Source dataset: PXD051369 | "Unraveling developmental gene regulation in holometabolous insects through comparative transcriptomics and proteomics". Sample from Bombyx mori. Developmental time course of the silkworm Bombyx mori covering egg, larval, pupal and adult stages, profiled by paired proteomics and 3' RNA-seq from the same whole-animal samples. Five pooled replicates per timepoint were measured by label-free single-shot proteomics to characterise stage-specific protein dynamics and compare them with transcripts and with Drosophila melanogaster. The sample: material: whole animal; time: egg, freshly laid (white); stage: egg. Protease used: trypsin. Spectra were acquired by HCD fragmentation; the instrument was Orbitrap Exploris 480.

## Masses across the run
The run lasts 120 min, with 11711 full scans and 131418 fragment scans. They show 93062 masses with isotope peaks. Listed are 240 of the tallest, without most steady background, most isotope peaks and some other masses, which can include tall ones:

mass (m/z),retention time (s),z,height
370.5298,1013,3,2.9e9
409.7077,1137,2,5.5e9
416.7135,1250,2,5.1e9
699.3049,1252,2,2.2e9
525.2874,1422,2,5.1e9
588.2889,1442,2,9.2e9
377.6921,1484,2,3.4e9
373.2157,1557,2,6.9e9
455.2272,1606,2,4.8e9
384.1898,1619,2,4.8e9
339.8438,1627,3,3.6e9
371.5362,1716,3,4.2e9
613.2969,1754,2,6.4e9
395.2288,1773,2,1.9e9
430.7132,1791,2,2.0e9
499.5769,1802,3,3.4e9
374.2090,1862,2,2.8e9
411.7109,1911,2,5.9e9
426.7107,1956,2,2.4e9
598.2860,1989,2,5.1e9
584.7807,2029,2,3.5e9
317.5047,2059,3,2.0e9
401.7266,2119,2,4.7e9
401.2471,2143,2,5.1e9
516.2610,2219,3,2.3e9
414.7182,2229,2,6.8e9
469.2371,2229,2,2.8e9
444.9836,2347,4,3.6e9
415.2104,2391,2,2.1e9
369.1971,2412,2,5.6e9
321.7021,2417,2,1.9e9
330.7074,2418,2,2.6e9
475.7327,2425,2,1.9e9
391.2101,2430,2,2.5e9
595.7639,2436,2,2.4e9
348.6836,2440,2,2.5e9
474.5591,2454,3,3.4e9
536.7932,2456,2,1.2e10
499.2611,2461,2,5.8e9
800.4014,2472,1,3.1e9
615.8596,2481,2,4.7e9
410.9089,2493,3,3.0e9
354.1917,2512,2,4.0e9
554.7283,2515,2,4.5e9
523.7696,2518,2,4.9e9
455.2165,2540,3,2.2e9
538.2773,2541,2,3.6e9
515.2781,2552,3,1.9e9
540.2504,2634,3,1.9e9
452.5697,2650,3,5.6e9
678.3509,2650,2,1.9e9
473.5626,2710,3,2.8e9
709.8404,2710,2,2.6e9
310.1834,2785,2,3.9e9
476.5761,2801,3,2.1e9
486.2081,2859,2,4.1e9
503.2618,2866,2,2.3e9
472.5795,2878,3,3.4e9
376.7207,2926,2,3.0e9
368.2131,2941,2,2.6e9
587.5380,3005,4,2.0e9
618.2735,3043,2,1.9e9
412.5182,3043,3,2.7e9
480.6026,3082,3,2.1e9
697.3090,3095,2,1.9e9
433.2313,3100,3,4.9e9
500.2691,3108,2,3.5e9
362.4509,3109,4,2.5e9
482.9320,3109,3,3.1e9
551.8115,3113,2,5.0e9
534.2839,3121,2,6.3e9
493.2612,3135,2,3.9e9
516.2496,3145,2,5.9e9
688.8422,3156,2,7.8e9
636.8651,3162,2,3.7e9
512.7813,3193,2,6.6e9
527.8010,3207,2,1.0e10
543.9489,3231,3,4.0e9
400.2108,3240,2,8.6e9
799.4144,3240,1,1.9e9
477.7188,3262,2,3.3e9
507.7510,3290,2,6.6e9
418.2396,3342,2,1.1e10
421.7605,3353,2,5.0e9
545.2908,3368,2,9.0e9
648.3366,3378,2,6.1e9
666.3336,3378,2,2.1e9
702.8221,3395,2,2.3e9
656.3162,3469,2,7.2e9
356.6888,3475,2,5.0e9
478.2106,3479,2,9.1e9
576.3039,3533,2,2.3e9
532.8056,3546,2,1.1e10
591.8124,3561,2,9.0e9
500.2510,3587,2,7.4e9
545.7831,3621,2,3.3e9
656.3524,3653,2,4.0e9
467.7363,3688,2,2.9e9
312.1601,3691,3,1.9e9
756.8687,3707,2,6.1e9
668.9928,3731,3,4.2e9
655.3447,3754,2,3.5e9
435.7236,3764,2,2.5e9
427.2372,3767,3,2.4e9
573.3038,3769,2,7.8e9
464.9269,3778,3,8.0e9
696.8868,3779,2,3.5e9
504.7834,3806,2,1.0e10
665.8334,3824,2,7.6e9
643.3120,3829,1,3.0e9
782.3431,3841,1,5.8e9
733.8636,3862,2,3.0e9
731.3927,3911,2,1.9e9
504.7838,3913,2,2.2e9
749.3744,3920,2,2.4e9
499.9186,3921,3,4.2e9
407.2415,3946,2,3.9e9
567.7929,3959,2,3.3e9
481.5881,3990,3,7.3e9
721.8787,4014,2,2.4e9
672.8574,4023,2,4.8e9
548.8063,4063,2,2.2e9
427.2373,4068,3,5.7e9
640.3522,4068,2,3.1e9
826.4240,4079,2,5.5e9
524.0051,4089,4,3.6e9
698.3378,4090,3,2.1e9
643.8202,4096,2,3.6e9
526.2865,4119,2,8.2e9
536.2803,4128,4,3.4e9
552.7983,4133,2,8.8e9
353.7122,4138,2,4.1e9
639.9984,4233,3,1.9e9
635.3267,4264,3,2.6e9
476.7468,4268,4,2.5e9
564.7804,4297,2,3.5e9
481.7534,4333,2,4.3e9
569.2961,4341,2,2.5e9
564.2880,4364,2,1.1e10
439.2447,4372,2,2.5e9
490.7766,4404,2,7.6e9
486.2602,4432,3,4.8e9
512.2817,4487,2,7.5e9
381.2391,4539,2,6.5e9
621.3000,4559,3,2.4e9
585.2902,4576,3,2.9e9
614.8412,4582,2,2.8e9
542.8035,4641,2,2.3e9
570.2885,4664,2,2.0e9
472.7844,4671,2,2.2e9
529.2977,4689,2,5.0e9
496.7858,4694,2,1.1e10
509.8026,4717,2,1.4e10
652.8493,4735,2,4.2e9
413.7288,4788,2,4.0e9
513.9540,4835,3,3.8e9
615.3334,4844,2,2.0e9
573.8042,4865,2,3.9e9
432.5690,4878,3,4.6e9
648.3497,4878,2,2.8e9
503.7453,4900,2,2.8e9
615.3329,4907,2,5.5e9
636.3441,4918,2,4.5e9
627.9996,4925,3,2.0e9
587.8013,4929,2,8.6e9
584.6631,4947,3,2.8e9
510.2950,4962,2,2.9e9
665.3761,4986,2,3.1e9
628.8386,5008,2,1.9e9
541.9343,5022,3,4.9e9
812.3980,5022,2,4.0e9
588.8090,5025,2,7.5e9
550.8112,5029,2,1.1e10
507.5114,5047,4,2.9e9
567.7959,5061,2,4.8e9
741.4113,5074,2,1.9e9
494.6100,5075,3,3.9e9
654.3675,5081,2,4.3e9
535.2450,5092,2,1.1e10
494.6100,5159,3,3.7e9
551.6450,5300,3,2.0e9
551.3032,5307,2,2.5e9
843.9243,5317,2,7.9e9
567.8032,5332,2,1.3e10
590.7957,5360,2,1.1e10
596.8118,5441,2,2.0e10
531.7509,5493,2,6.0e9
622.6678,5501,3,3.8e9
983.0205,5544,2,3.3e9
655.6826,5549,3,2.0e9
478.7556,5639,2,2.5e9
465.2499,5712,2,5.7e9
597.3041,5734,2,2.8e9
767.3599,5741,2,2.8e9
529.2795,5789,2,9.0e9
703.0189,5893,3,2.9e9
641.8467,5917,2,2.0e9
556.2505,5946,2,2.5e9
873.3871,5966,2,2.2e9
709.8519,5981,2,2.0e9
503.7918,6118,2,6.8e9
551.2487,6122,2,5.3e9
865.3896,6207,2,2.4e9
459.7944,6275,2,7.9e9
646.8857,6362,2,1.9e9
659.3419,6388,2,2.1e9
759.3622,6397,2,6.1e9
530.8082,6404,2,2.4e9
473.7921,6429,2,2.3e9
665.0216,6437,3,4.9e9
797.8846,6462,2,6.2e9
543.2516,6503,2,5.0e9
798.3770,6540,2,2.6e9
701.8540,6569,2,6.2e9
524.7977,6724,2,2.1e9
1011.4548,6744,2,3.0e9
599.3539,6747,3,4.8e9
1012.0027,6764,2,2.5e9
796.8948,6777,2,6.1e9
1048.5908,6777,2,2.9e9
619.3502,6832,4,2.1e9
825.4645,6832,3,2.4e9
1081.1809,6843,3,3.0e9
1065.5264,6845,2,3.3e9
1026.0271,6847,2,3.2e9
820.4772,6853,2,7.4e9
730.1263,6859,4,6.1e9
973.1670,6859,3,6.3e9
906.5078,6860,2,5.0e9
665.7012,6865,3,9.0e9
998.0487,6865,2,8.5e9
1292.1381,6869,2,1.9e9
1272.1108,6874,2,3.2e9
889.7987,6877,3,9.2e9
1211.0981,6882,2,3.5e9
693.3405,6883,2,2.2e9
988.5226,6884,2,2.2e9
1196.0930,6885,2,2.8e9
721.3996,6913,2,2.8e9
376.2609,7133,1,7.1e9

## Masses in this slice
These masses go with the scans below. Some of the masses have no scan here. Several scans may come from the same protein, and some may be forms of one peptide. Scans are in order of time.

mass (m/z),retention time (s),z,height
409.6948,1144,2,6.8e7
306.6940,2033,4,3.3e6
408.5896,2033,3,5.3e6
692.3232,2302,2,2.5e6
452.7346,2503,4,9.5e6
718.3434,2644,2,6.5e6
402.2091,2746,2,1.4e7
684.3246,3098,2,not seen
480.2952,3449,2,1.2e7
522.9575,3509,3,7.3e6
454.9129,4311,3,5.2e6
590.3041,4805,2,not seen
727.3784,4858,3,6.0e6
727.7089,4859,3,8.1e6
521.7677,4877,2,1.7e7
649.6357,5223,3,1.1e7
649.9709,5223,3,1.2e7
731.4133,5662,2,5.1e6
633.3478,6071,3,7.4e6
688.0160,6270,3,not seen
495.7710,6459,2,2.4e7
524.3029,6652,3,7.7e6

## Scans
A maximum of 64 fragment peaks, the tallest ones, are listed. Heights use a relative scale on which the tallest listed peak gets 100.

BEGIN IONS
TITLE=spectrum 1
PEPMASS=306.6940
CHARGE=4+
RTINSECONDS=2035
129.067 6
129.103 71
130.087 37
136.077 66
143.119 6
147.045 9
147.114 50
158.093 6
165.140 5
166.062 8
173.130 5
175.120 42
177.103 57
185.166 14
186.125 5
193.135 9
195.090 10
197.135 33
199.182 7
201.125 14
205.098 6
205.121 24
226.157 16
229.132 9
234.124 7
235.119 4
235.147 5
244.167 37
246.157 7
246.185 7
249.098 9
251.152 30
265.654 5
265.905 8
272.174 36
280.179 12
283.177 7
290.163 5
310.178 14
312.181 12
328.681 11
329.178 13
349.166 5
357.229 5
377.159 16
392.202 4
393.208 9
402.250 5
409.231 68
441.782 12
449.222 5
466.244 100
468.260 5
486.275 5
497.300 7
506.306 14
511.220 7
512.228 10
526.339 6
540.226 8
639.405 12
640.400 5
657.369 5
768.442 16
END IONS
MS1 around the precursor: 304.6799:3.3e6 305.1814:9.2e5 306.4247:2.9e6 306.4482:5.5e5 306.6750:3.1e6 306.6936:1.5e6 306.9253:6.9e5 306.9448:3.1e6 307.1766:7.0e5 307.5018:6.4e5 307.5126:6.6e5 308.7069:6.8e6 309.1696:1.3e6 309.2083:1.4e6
Likeliest peptide: IVESLRPGKPK
Certainty: strong, 95%
Protein: CRAL-TRIO domain-containing protein (A0A8R1WF07)
Labelled peaks: 129.103 y1-H2O; 130.087 y1-NH3; 147.114 y1; 185.166 a2; 226.157 y2-H2O; 244.167 y2; 441.782 y8(2+); 497.300 y9-H2O(2+); 506.306 y9(2+); 526.339 y5

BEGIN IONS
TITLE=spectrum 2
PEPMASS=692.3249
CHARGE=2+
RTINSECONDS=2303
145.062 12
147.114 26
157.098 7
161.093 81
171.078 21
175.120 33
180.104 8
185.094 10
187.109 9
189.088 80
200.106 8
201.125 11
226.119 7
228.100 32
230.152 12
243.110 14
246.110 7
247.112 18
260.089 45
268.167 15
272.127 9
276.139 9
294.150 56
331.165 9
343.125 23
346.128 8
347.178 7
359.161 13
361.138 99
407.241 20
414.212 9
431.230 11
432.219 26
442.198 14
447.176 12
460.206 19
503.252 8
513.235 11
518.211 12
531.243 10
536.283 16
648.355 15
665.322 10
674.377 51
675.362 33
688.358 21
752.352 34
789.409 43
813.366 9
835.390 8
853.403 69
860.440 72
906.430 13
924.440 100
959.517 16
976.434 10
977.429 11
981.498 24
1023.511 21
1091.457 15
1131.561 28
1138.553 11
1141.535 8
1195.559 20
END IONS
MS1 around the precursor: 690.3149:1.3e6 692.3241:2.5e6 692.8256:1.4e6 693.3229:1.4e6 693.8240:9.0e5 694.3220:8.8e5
Likeliest peptide: TSGDVATSEEIM(ox)K
Certainty: very strong, 99%
Protein: Letm1 RBD domain-containing protein (A0A8R2AQE0)
Labelled peaks: 145.062 internal SG; 147.114 y1; 161.093 a2; 171.078 b2-H2O; 189.088 b2; 228.100 b3-H2O; 230.152 y2-CH4SO; 246.110 b3; 260.089 internal SGD; 272.127 internal GDV; 276.139 y2-H2O; 294.150 y2; 343.125 b4-H2O; 346.128 internal SEE; 359.161 internal SGDV; 361.138 b4; 442.198 b5-H2O; 447.176 internal TSEE; 460.206 b5; 503.252 y9-H2O(2+); 513.235 b6-H2O; 531.243 b6; 536.283 y4; 665.322 y5; 688.358 y6-CH4SO; 752.352 y6; 789.409 y7-CH4SO; 835.390 y7-H2O; 853.403 y7; 860.440 y8-CH4SO; 906.430 y8-H2O; 924.440 y8; 959.517 y9-CH4SO; 1023.511 y9; 1131.561 y11-CH4SO; 1195.559 y11

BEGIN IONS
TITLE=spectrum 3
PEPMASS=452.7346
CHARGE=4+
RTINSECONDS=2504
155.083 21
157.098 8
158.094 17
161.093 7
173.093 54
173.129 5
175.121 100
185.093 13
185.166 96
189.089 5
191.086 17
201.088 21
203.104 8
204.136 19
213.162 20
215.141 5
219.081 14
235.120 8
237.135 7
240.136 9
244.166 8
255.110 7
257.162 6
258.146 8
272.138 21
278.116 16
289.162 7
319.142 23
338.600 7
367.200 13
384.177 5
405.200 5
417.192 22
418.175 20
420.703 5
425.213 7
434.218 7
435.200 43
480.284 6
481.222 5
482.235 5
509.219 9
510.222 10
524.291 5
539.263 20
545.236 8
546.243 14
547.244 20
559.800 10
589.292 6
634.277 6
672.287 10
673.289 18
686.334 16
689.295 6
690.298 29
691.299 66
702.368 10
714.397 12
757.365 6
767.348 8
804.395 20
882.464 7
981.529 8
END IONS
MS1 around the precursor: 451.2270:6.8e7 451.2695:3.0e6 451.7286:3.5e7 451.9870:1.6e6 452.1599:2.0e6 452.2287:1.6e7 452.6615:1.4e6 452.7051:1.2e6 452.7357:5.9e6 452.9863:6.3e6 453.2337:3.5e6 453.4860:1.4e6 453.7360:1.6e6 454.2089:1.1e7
Likeliest peptide: AETTSTVHVHQHLYGK
Certainty: weak, 40%
Next best: something unlisted, weak, 60%
Labelled peaks: 173.093 a2; 201.088 b2; 204.136 y2; 367.200 y3; 405.200 b8-H2O(2+); 480.284 y4; 559.800 y9(2+); 882.464 y7; 981.529 y8

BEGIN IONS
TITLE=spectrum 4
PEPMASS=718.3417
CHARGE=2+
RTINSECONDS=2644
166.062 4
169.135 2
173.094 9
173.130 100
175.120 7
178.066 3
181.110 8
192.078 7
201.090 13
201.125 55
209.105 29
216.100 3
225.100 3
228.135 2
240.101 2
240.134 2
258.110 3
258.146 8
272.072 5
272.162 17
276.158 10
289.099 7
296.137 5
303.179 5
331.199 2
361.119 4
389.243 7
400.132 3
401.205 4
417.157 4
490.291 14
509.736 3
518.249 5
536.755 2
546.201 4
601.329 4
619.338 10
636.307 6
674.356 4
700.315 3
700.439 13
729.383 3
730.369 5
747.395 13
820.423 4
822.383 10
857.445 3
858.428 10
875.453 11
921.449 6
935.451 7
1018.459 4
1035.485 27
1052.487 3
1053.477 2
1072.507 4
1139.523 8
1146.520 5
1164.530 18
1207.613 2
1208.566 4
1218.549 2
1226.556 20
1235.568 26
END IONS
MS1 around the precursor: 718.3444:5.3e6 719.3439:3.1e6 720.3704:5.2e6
Likeliest peptide: SLAEC(cam)QQETLEK
Certainty: very strong, 99%
Protein: CRAL-TRIO domain-containing protein (A0A8R1WF07)
Labelled peaks: 173.094 internal AE-CO; 173.130 a2; 201.090 internal AE; 201.125 b2; 240.101 internal QE-H2O; 258.110 internal QE; 258.146 y2-H2O; 272.162 b3; 276.158 y2; 289.099 internal C(cam)Q; 361.119 internal AEC(cam); 389.243 y3; 401.205 b4; 417.157 internal C(cam)QQ; 490.291 y4; 509.736 y8-NH3(2+); 518.249 y8(2+); 546.201 internal EC(cam)QQ; 601.329 y5-H2O; 619.338 y5; 729.383 y6-H2O; 730.369 y6-NH3; 747.395 y6; 857.445 y7-H2O; 858.428 y7-NH3; 875.453 y7; 1018.459 y8-NH3; 1035.485 y8; 1146.520 y9-H2O; 1164.530 y9; 1218.549 y10-NH3; 1235.568 y10

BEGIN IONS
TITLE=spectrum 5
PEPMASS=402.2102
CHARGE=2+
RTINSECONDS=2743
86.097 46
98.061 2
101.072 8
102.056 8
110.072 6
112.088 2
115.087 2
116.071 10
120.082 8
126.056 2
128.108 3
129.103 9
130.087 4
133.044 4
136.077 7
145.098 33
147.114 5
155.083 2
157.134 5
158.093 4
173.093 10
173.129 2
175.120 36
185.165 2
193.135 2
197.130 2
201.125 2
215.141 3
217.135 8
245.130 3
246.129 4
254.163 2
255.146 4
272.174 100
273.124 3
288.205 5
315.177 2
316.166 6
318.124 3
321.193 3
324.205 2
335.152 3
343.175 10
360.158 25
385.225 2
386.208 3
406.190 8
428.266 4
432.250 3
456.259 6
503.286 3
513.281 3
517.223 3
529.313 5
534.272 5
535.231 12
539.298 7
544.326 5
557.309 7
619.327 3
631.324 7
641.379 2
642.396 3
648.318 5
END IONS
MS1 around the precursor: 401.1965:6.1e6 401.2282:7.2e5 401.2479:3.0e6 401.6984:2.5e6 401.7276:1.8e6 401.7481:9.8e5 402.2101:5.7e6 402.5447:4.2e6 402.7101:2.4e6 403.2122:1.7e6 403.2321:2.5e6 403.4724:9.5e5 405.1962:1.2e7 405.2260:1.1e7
Likeliest peptide: TAPFDPR
Certainty: strong, 85%
Next best: something unlisted, very weak, 15%
Protein: Cytochrome c oxidase subunit (101739128, A0A8R2AN01)
Labelled peaks: 112.088 imm. R-NH3; 120.082 imm. F; 145.098 a2; 155.083 b2-H2O; 158.093 y1-NH3; 173.093 b2; 175.120 y1; 217.135 internal PF-CO; 245.130 internal PF; 254.163 y2-H2O; 255.146 y2-NH3; 272.174 y2; 316.166 y5(2+); 343.175 y6-NH3(2+); 360.158 internal PFD; 534.272 y4; 631.324 y5

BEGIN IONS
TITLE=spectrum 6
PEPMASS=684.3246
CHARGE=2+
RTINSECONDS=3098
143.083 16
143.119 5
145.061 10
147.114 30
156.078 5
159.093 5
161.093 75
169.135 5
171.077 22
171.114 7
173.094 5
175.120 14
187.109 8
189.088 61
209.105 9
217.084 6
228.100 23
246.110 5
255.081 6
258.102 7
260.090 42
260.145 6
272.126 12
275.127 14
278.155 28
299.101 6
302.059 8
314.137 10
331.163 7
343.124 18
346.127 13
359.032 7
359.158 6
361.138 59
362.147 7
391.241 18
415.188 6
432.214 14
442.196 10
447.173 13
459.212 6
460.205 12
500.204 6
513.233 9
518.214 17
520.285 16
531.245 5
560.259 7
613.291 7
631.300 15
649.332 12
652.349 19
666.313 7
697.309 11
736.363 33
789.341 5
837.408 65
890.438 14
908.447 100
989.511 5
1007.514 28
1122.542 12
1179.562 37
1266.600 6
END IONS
Compared with scan 2, the neutral mass is about 16.00 Da lighter. The peaks in common include that scan's b2, b3, b4, b5, b6 and y1. Moved by the same mass: that scan's y2 to 278.155, y4 to 520.285, y5 to 649.332, y6 to 736.363, y7 to 837.408.
Likeliest peptide: TSGDVATSEEIMK
Certainty: very strong, 99%
Protein: Letm1 RBD domain-containing protein (A0A8R2AQE0)
Labelled peaks: 143.119 internal VA-CO; 145.061 internal SG; 147.114 y1; 161.093 a2; 171.077 b2-H2O; 171.114 internal VA; 173.094 internal AT; 189.088 b2; 217.084 internal SE; 228.100 b3-H2O; 246.110 b3; 260.090 internal SGD; 260.145 y2-H2O; 272.126 internal GDV; 278.155 y2; 343.124 b4-H2O; 346.127 internal SEE; 359.158 internal SGDV; 361.138 b4; 391.241 y3; 432.214 a5; 442.196 b5-H2O; 447.173 internal TSEE; 459.212 internal SEEI; 460.205 b5; 513.233 b6-H2O; 520.285 y4; 531.245 b6; 649.332 y5; 736.363 y6; 837.408 y7; 890.438 y8-H2O; 908.447 y8; 989.511 y9-H2O; 1007.514 y9; 1122.542 y10; 1179.562 y11; 1266.600 y12

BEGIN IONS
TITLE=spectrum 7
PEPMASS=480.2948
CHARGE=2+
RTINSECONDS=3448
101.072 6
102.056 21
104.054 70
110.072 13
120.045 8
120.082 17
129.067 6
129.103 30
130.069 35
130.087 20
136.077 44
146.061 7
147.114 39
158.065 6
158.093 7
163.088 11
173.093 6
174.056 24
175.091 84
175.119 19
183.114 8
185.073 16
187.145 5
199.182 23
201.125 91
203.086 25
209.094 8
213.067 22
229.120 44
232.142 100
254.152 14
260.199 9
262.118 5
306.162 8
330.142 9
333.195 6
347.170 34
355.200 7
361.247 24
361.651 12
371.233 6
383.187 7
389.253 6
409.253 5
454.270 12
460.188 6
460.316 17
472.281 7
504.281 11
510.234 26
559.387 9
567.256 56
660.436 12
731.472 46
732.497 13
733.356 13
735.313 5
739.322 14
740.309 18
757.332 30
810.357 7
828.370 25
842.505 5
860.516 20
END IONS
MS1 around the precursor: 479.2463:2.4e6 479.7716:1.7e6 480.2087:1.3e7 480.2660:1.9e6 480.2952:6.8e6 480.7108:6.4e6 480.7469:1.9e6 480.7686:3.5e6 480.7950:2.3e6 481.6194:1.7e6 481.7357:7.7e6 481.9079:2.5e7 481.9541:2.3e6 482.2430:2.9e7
Likeliest peptide: VEATVVTIK
Certainty: very strong, 99%
Protein: Letm1 RBD domain-containing protein (A0A8R2AQE0)
Labelled peaks: 102.056 imm. E; 129.103 y1-H2O; 130.087 y1-NH3; 147.114 y1; 201.125 a2; 229.120 b2; 260.199 y2; 361.247 y3; 371.233 internal ATVV; 460.316 y4; 559.387 y5; 660.436 y6; 731.472 y7; 842.505 y8-H2O; 860.516 y8

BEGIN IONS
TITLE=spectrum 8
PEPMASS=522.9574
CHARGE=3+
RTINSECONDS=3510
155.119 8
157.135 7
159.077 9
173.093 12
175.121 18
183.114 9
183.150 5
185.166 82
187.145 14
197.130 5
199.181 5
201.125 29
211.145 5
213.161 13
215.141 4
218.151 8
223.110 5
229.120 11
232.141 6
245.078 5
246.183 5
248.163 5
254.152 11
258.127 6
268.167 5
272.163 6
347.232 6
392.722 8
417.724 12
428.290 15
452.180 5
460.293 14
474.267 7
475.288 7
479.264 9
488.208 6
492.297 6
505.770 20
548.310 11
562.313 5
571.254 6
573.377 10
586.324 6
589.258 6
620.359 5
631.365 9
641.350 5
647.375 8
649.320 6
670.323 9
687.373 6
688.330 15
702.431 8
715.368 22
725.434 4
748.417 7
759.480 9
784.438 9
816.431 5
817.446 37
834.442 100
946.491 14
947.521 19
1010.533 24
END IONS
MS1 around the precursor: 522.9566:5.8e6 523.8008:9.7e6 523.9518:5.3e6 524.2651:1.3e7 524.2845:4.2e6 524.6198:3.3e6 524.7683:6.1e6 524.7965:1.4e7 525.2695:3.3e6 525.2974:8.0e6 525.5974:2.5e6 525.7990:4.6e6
Likeliest peptide: ATISALPEHVATQTK
Certainty: very strong, 99%
Protein: Letm1 RBD domain-containing protein (A0A8R2AQE0)
Labelled peaks: 173.093 b2; 248.163 y2; 268.167 b3-H2O; 392.722 y7(2+); 505.770 y9(2+); 548.310 y5; 562.313 y10(2+); 641.350 y12(2+); 647.375 y6; 748.417 y14(2+); 784.438 y7; 1010.533 y9
Further peaks fit a co-eluting peptide: VEDEIATLR (2+), giving 175.121 y1; 229.120 b2; 460.293 y4; 573.377 y5; 817.446 y7; 946.491 y8

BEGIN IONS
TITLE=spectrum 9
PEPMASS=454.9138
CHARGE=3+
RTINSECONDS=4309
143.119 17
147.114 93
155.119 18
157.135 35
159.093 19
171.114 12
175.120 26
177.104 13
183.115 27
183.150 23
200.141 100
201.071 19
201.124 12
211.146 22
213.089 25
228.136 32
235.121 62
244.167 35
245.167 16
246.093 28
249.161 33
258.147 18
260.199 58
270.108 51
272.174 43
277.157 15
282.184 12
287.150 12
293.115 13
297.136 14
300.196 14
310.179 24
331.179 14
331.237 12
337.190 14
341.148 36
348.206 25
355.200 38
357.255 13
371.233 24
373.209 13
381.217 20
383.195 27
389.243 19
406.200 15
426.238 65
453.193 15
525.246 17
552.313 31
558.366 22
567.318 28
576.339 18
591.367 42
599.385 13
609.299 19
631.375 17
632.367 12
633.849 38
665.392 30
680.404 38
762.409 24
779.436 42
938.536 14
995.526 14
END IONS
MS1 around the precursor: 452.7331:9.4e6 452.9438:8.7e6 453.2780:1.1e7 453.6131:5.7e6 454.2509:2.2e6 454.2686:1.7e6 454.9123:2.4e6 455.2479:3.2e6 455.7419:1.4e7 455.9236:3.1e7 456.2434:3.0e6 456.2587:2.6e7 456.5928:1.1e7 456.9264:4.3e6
Likeliest peptide: QWLDTQPHLPK
Certainty: strong, 90%
Protein: CRAL-TRIO domain-containing protein (A0A8R1WF07)
Labelled peaks: 147.114 y1; 159.093 imm. W; 244.167 y2; 287.150 a2; 297.136 b2-H2O; 357.255 y3; 525.246 b4-H2O; 591.367 y5

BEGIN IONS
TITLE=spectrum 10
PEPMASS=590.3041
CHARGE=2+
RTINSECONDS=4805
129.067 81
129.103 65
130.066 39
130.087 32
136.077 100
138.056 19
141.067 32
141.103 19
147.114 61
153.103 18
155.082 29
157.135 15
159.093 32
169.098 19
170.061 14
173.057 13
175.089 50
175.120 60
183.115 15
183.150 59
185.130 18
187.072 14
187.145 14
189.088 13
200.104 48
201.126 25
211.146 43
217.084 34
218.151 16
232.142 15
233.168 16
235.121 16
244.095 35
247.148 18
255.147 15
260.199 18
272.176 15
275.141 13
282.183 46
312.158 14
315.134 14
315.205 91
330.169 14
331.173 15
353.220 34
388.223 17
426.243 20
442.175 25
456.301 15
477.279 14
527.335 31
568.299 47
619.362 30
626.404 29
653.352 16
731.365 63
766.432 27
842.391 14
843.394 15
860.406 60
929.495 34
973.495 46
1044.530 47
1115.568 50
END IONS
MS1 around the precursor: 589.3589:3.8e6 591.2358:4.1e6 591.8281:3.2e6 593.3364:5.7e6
Likeliest peptide: none found

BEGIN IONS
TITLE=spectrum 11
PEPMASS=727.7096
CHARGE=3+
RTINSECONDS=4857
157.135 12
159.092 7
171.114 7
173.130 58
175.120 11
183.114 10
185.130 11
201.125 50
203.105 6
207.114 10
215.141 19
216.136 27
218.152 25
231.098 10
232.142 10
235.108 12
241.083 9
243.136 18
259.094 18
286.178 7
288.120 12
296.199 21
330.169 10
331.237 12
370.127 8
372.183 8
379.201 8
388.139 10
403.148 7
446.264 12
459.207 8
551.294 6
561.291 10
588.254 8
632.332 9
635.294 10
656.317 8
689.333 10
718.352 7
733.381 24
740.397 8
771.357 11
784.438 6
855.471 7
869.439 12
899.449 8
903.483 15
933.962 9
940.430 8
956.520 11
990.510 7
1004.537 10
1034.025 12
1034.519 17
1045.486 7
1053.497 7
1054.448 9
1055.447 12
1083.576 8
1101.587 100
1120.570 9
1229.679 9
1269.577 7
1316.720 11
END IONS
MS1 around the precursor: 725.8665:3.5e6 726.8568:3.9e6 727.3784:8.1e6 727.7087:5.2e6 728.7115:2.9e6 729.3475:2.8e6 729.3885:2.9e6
Likeliest peptide: ISLEEEYSKPTGITADDIAK with an M+1 precursor
Certainty: very strong, 99%
Protein: CRAL-TRIO domain-containing protein (A0A8R1WF07)
Labelled peaks: 157.135 internal IA-CO; 171.114 internal GI; 173.130 a2; 183.114 b2-H2O; 185.130 internal IA; 201.125 b2; 215.141 internal IT; 216.136 internal SK; 218.152 y2; 231.098 internal EE-CO; 241.083 internal EE-H2O; 243.136 internal LE; 259.094 internal EE; 286.178 internal ITA; 288.120 internal TAD; 296.199 b3-H2O; 330.169 internal SLE; 331.237 y3; 370.127 internal EEE-H2O; 372.183 internal LEE; 379.201 internal YSK; 388.139 internal EEE; 403.148 internal TADD; 446.264 y4; 551.294 y11(2+); 561.291 y5; 632.332 y6; 733.381 y7; 740.397 y14(2+); 869.439 y16(2+); 903.483 y9; 933.962 y17(2+); 990.510 y18(2+); 1004.537 y10; 1034.025 y19(2+); 1034.519 y19(2+) isotope; 1083.576 y11-H2O; 1101.587 y11; 1229.679 y12; 1316.720 y13

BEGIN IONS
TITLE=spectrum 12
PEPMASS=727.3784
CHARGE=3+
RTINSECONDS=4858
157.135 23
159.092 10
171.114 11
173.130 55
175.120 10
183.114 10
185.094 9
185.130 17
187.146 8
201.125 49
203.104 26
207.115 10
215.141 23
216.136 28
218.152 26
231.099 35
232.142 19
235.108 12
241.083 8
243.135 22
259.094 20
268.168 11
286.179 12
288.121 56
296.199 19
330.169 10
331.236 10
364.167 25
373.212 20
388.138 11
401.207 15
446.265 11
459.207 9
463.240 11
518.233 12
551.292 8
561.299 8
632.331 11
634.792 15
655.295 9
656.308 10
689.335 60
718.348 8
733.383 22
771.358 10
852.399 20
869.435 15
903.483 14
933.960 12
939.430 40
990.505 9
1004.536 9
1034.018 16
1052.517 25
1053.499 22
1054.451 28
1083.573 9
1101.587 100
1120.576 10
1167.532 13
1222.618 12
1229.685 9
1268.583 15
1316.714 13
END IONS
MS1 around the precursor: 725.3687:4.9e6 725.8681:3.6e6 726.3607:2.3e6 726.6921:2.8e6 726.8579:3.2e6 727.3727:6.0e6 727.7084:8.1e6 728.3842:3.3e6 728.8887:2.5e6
Likeliest peptide: ISLEEEYSKPTGITADDIAK
Certainty: very strong, 99%
Protein: CRAL-TRIO domain-containing protein (A0A8R1WF07)
Labelled peaks: 173.130 a2; 183.114 b2-H2O; 201.125 b2; 218.152 y2; 268.168 internal ITA-H2O; 286.179 internal ITA; 296.199 b3-H2O; 330.169 internal SLE; 331.236 y3; 373.212 internal TGIT; 388.138 internal EEE; 446.265 y4; 551.292 y11(2+); 632.331 y6; 733.383 y7; 869.435 y16(2+); 903.483 y9; 933.960 y17(2+); 990.505 y18(2+); 1004.536 y10; 1034.018 y19(2+); 1083.573 y11-H2O; 1101.587 y11; 1229.685 y12; 1316.714 y13
Further peaks fit a co-eluting peptide: TEGLLSYPEVC(cam)GK (2+), giving 231.099 b2; 288.121 b3; 364.167 y3; 401.207 b4; 463.240 y4; 689.335 y6; 852.399 y7; 939.430 y8; 1052.517 y9; 1222.618 y11

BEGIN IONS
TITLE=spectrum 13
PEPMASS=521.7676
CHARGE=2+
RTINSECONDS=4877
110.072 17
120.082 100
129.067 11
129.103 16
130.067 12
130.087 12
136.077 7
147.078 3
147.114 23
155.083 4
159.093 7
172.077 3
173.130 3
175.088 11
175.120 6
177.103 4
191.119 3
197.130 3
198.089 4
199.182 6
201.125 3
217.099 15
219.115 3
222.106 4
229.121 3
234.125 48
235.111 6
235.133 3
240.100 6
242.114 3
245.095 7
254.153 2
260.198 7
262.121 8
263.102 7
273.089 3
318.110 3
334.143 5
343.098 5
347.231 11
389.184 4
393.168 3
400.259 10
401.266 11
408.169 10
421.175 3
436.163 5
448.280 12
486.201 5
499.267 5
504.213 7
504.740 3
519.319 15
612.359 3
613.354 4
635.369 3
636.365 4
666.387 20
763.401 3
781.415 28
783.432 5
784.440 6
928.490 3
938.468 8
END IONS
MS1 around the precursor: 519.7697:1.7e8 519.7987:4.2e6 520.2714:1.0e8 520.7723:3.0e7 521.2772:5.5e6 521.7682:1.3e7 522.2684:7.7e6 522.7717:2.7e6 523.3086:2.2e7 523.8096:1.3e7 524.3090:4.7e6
Likeliest peptide: NFDFATSIK
Certainty: very strong, 99%
Protein: CRAL-TRIO domain-containing protein (A0A8R1WF07)
Labelled peaks: 120.082 imm. F; 129.103 y1-H2O; 130.087 y1-NH3; 147.114 y1; 173.130 internal SI-CO; 191.119 internal FA-CO; 201.125 internal SI; 219.115 internal FA; 234.125 a2; 235.111 internal FD-CO; 245.095 b2-NH3; 260.198 y2; 262.121 b2; 263.102 internal FD; 334.143 internal DFA; 347.231 y3; 448.280 y4; 519.319 y5; 666.387 y6; 763.401 y7-H2O; 781.415 y7; 928.490 y8

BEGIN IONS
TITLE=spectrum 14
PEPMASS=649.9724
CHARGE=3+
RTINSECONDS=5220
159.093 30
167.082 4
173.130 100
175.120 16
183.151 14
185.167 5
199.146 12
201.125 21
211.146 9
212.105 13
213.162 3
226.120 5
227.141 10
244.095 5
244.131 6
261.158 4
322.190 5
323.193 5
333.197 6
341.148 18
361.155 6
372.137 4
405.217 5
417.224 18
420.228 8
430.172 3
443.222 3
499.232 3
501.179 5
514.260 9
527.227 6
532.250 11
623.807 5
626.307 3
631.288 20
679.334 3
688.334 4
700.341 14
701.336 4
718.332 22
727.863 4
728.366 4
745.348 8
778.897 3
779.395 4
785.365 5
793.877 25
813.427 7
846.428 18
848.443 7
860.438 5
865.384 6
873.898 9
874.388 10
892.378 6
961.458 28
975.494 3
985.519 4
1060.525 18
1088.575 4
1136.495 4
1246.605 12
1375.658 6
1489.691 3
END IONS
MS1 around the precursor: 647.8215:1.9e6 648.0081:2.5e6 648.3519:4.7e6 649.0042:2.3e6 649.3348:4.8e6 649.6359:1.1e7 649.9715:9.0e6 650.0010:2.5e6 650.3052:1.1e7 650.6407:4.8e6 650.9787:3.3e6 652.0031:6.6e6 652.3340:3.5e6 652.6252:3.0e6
Likeliest peptide: SLC(cam)PNEWVDKWDNQR with an M+1 precursor
Certainty: very strong, 99%
Protein: Cytochrome c oxidase subunit (101739128, A0A8R2AN01)
Labelled peaks: 159.093 imm. W; 173.130 a2; 175.120 y1; 201.125 b2; 212.105 internal PN; 244.095 internal NE; 244.131 internal DK; 341.148 internal PNE; 361.155 b3; 372.137 internal C(cam)PN; 417.224 y3; 430.172 internal NEW; 501.179 internal C(cam)PNE; 527.227 internal PNEW; 532.250 y4; 623.807 y9(2+); 688.334 y10(2+); 718.332 y5; 745.348 y11(2+); 785.365 y12-NH3(2+); 793.877 y12(2+); 846.428 y6; 865.384 y13-NH3(2+); 873.898 y13(2+); 961.458 y7; 1060.525 y8; 1246.605 y9; 1375.658 y10; 1489.691 y11

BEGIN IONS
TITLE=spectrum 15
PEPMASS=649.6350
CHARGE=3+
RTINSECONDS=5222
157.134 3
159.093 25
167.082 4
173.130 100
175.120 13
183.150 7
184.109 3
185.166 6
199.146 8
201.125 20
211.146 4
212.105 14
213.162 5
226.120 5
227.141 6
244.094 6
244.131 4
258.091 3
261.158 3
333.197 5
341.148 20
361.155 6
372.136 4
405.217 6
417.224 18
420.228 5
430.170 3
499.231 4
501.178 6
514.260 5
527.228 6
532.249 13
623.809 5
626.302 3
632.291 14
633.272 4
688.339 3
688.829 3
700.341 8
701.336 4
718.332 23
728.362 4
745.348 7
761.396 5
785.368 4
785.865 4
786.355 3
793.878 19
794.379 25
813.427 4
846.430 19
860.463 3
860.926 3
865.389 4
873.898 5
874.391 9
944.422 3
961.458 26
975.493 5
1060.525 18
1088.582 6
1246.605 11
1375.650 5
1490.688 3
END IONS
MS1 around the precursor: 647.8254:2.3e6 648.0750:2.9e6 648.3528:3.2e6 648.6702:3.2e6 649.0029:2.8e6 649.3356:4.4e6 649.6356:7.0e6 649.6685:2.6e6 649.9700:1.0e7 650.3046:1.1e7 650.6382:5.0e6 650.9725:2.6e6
Likeliest peptide: SLC(cam)PNEWVDKWDNQR
Certainty: very strong, 99%
Protein: Cytochrome c oxidase subunit (101739128, A0A8R2AN01)
Labelled peaks: 159.093 imm. W; 173.130 a2; 175.120 y1; 184.109 internal PN-CO; 201.125 b2; 212.105 internal PN; 244.094 internal NE; 244.131 internal DK; 258.091 internal C(cam)P; 341.148 internal PNE; 361.155 b3; 372.136 internal C(cam)PN; 417.224 y3; 501.178 internal C(cam)PNE; 527.228 internal PNEW; 532.249 y4; 623.809 y9(2+); 626.302 internal PNEWV; 718.332 y5; 745.348 y11(2+); 785.368 y12-NH3(2+); 785.865 y12-NH3(2+) isotope; 793.878 y12(2+); 794.379 y12(2+) isotope; 846.430 y6; 873.898 y13(2+); 944.422 y7-NH3; 961.458 y7; 1060.525 y8; 1246.605 y9; 1375.650 y10

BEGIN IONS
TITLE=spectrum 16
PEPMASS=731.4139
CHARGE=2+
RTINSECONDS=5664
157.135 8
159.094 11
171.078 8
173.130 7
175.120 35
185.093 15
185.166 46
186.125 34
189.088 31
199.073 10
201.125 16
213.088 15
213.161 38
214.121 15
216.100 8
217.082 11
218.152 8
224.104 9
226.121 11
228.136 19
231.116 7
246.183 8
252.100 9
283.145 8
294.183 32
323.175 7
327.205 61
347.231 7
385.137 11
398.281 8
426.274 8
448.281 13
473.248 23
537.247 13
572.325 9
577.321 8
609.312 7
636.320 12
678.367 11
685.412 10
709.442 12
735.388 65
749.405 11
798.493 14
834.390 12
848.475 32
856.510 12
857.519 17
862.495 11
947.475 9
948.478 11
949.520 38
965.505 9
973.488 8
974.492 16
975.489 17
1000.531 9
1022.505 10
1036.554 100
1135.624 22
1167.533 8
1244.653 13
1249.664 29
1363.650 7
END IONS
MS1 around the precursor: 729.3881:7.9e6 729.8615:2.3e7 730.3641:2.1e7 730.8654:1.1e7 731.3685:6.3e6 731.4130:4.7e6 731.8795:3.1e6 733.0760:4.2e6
Likeliest peptide: VLNVSTIGTSAMLR
Certainty: very strong, 99%
Protein: Letm1 RBD domain-containing protein (A0A8R2AQE0)
Labelled peaks: 171.078 internal ST-H2O; 175.120 y1; 185.166 a2; 186.125 internal NV-CO; 189.088 internal ST; 213.161 b2; 214.121 internal NV; 228.136 internal LN; 327.205 b3; 398.281 a4; 426.274 b4; 577.321 y5; 678.367 y6; 735.388 y7; 848.475 y8; 949.520 y9; 1036.554 y10; 1135.624 y11; 1249.664 y12

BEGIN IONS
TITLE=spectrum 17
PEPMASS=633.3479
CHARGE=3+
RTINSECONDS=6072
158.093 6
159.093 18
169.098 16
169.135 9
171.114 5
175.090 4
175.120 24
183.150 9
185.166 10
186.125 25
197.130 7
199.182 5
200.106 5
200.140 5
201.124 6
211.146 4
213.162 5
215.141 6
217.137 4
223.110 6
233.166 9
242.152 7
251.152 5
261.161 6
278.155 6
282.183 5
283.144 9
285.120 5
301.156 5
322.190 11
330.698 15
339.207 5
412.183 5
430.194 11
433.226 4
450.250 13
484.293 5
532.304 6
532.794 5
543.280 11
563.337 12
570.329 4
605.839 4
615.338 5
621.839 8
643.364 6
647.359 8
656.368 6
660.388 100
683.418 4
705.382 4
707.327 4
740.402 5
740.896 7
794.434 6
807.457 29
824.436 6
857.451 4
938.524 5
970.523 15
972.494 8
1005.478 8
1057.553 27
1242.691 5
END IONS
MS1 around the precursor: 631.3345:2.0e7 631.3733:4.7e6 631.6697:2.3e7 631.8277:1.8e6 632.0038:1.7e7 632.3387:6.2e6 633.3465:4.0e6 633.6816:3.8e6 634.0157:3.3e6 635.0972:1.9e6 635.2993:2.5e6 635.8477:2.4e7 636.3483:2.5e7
Likeliest peptide: AKEQLIQ(deam)IDELMHSIK with an M+1 precursor
Certainty: weak, 50%
Next best: AKEQLIQIDELMHSIK with an M+2 precursor, very weak, 30%; something unlisted, very weak, 20%
Either deamidation, or the instrument picked a heavier isotope.
Protein: Letm1 RBD domain-containing protein (A0A8R2AQE0), if the peptide is right
Labelled peaks under the best match: 200.140 b2; 484.293 y4; 543.280 y9(2+); 570.329 b5; 615.338 y5; 683.418 b6; 794.434 b7-H2O; 857.451 y7; 972.494 y8

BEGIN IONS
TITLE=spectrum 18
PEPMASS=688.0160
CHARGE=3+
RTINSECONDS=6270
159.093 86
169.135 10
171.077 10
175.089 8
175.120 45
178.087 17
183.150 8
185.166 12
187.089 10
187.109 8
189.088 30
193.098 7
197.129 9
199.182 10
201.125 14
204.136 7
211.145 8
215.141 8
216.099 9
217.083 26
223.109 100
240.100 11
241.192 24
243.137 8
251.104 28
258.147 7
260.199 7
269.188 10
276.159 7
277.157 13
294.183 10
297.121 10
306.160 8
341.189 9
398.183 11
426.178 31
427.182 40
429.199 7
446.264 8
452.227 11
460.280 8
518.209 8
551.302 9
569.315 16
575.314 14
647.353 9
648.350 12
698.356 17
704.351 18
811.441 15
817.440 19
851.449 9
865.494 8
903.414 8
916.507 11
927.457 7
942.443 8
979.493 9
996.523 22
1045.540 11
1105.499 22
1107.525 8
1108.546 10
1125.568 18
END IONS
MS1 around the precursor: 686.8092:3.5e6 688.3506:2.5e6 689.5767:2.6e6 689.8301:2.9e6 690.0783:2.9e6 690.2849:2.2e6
Likeliest peptide: SEEGLSGKDIEVIEDALEK with an M+1 precursor
Certainty: very strong, 99%
Protein: Letm1 RBD domain-containing protein (A0A8R2AQE0)
Labelled peaks: 189.088 a2; 217.083 b2; 258.147 y2-H2O; 276.159 y2; 460.280 y4; 575.314 y5; 704.351 y6; 817.440 y7; 903.414 b9; 916.507 y8; 1045.540 y9

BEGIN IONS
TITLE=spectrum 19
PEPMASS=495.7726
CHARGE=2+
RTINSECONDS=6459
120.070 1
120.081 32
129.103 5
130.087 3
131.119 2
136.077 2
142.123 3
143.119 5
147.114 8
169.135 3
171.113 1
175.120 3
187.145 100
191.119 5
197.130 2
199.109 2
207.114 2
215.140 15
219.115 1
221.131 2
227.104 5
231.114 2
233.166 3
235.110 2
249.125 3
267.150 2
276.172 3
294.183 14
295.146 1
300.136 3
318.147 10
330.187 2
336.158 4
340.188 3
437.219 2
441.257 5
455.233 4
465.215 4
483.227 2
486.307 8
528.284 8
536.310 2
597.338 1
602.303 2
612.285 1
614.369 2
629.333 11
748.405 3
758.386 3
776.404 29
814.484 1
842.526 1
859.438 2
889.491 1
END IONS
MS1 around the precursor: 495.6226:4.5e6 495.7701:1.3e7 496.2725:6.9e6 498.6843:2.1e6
Likeliest peptide: TLFTSFFK
Certainty: very strong, 99%
Protein: CRAL-TRIO domain-containing protein (A0A8R1WF07)
Labelled peaks: 120.081 imm. F; 129.103 y1-H2O; 130.087 y1-NH3; 147.114 y1; 187.145 a2; 197.130 b2-H2O; 207.114 internal SF-CO; 215.140 b2; 221.131 internal FT-CO; 231.114 internal FT-H2O; 235.110 internal SF; 249.125 internal FT; 267.150 internal FF-CO; 276.172 y2-H2O; 294.183 y2; 295.146 internal FF; 318.147 internal FTS-H2O; 336.158 internal FTS; 441.257 y3; 483.227 internal FTSF; 528.284 y4; 629.333 y5; 758.386 y6-H2O; 776.404 y6; 889.491 y7

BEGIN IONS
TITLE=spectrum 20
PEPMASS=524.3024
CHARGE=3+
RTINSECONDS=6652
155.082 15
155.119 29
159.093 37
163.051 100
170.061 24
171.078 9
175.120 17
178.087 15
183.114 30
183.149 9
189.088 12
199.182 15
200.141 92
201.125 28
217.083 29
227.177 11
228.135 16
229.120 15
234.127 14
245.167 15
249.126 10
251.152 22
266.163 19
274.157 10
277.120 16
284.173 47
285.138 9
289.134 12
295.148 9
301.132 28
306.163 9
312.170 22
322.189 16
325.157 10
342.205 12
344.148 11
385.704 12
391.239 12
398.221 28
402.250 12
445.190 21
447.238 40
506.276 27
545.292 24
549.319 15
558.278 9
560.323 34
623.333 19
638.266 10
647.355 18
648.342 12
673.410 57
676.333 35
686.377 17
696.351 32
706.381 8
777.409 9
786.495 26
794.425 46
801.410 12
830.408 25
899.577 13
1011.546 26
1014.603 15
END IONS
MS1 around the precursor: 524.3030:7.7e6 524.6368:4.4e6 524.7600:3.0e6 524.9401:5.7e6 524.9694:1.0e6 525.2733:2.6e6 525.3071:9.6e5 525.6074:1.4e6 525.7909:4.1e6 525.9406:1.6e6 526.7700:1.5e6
Likeliest peptide: NLTDLDLILIYHK
Certainty: very strong, 99%
Protein: CRAL-TRIO domain-containing protein (A0A8R1WF07)
Labelled peaks: 200.141 a2; 228.135 b2; 266.163 y2-H2O; 284.173 y2; 342.205 internal LDL; 344.148 internal DLD; 447.238 y3; 560.323 y4; 673.410 y5; 786.495 y6; 899.577 y7; 1014.603 y8
Further peaks fit a co-eluting peptide: WFEVPLDHFGLGR (3+), giving 175.120 y1; 402.250 y4; 549.319 y5; 686.377 y6; 801.410 y7; 1011.546 y9

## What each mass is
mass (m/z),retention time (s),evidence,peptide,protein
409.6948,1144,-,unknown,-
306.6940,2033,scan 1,IVESLRPGKPK,CRAL-TRIO domain-containing protein (A0A8R1WF07)
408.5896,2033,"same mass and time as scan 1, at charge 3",IVESLRPGKPK,CRAL-TRIO domain-containing protein (A0A8R1WF07)
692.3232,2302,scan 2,TSGDVATSEEIM(ox)K,Letm1 RBD domain-containing protein (A0A8R2AQE0)
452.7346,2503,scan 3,AETTSTVHVHQHLYGK (only a guess),-
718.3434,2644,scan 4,SLAEC(cam)QQETLEK,CRAL-TRIO domain-containing protein (A0A8R1WF07)
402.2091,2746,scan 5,TAPFDPR,Cytochrome c oxidase subunit (A0A8R2AN01)
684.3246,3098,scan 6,TSGDVATSEEIMK,Letm1 RBD domain-containing protein (A0A8R2AQE0)
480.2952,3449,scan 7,VEATVVTIK,Letm1 RBD domain-containing protein (A0A8R2AQE0)
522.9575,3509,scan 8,ATISALPEHVATQTK,Letm1 RBD domain-containing protein (A0A8R2AQE0)
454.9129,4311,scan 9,QWLDTQPHLPK,CRAL-TRIO domain-containing protein (A0A8R1WF07)
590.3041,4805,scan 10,unknown,-
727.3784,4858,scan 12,ISLEEEYSKPTGITADDIAK,CRAL-TRIO domain-containing protein (A0A8R1WF07)
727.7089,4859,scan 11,ISLEEEYSKPTGITADDIAK with an M+1 precursor,CRAL-TRIO domain-containing protein (A0A8R1WF07)
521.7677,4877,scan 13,NFDFATSIK,CRAL-TRIO domain-containing protein (A0A8R1WF07)
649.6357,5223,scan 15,SLC(cam)PNEWVDKWDNQR,Cytochrome c oxidase subunit (A0A8R2AN01)
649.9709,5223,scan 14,SLC(cam)PNEWVDKWDNQR with an M+1 precursor,Cytochrome c oxidase subunit (A0A8R2AN01)
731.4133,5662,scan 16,VLNVSTIGTSAMLR,Letm1 RBD domain-containing protein (A0A8R2AQE0)
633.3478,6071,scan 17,AKEQLIQ(deam)IDELMHSIK with an M+1 precursor (uncertain),"Letm1 RBD domain-containing protein (A0A8R2AQE0), if the peptide is right"
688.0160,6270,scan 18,SEEGLSGKDIEVIEDALEK with an M+1 precursor,Letm1 RBD domain-containing protein (A0A8R2AQE0)
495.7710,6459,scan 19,TLFTSFFK,CRAL-TRIO domain-containing protein (A0A8R1WF07)
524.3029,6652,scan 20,NLTDLDLILIYHK,CRAL-TRIO domain-containing protein (A0A8R1WF07)

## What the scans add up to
- Scans 1, 4, 9, 11, 12, 13, 19 and 20: 7 peptides of CRAL-TRIO domain-containing protein (A0A8R1WF07). These scans cover residues 7-26, 29-52, 72-79, 121-129, 245-256 and 272-282 of its 301 residues.
- Scans 2, 6, 7, 8, 16 and 18: 5 peptides of Letm1 RBD domain-containing protein (A0A8R2AQE0). These scans cover residues 86-94, 255-267, 292-305, 395-409 and 493-511 of its 759 residues. Scan 17 may belong here too.
- Scans 5, 14 and 15: 2 peptides of Cytochrome c oxidase subunit (101739128, A0A8R2AN01). These scans cover residues 13-19 and 59-73 of its 82 residues.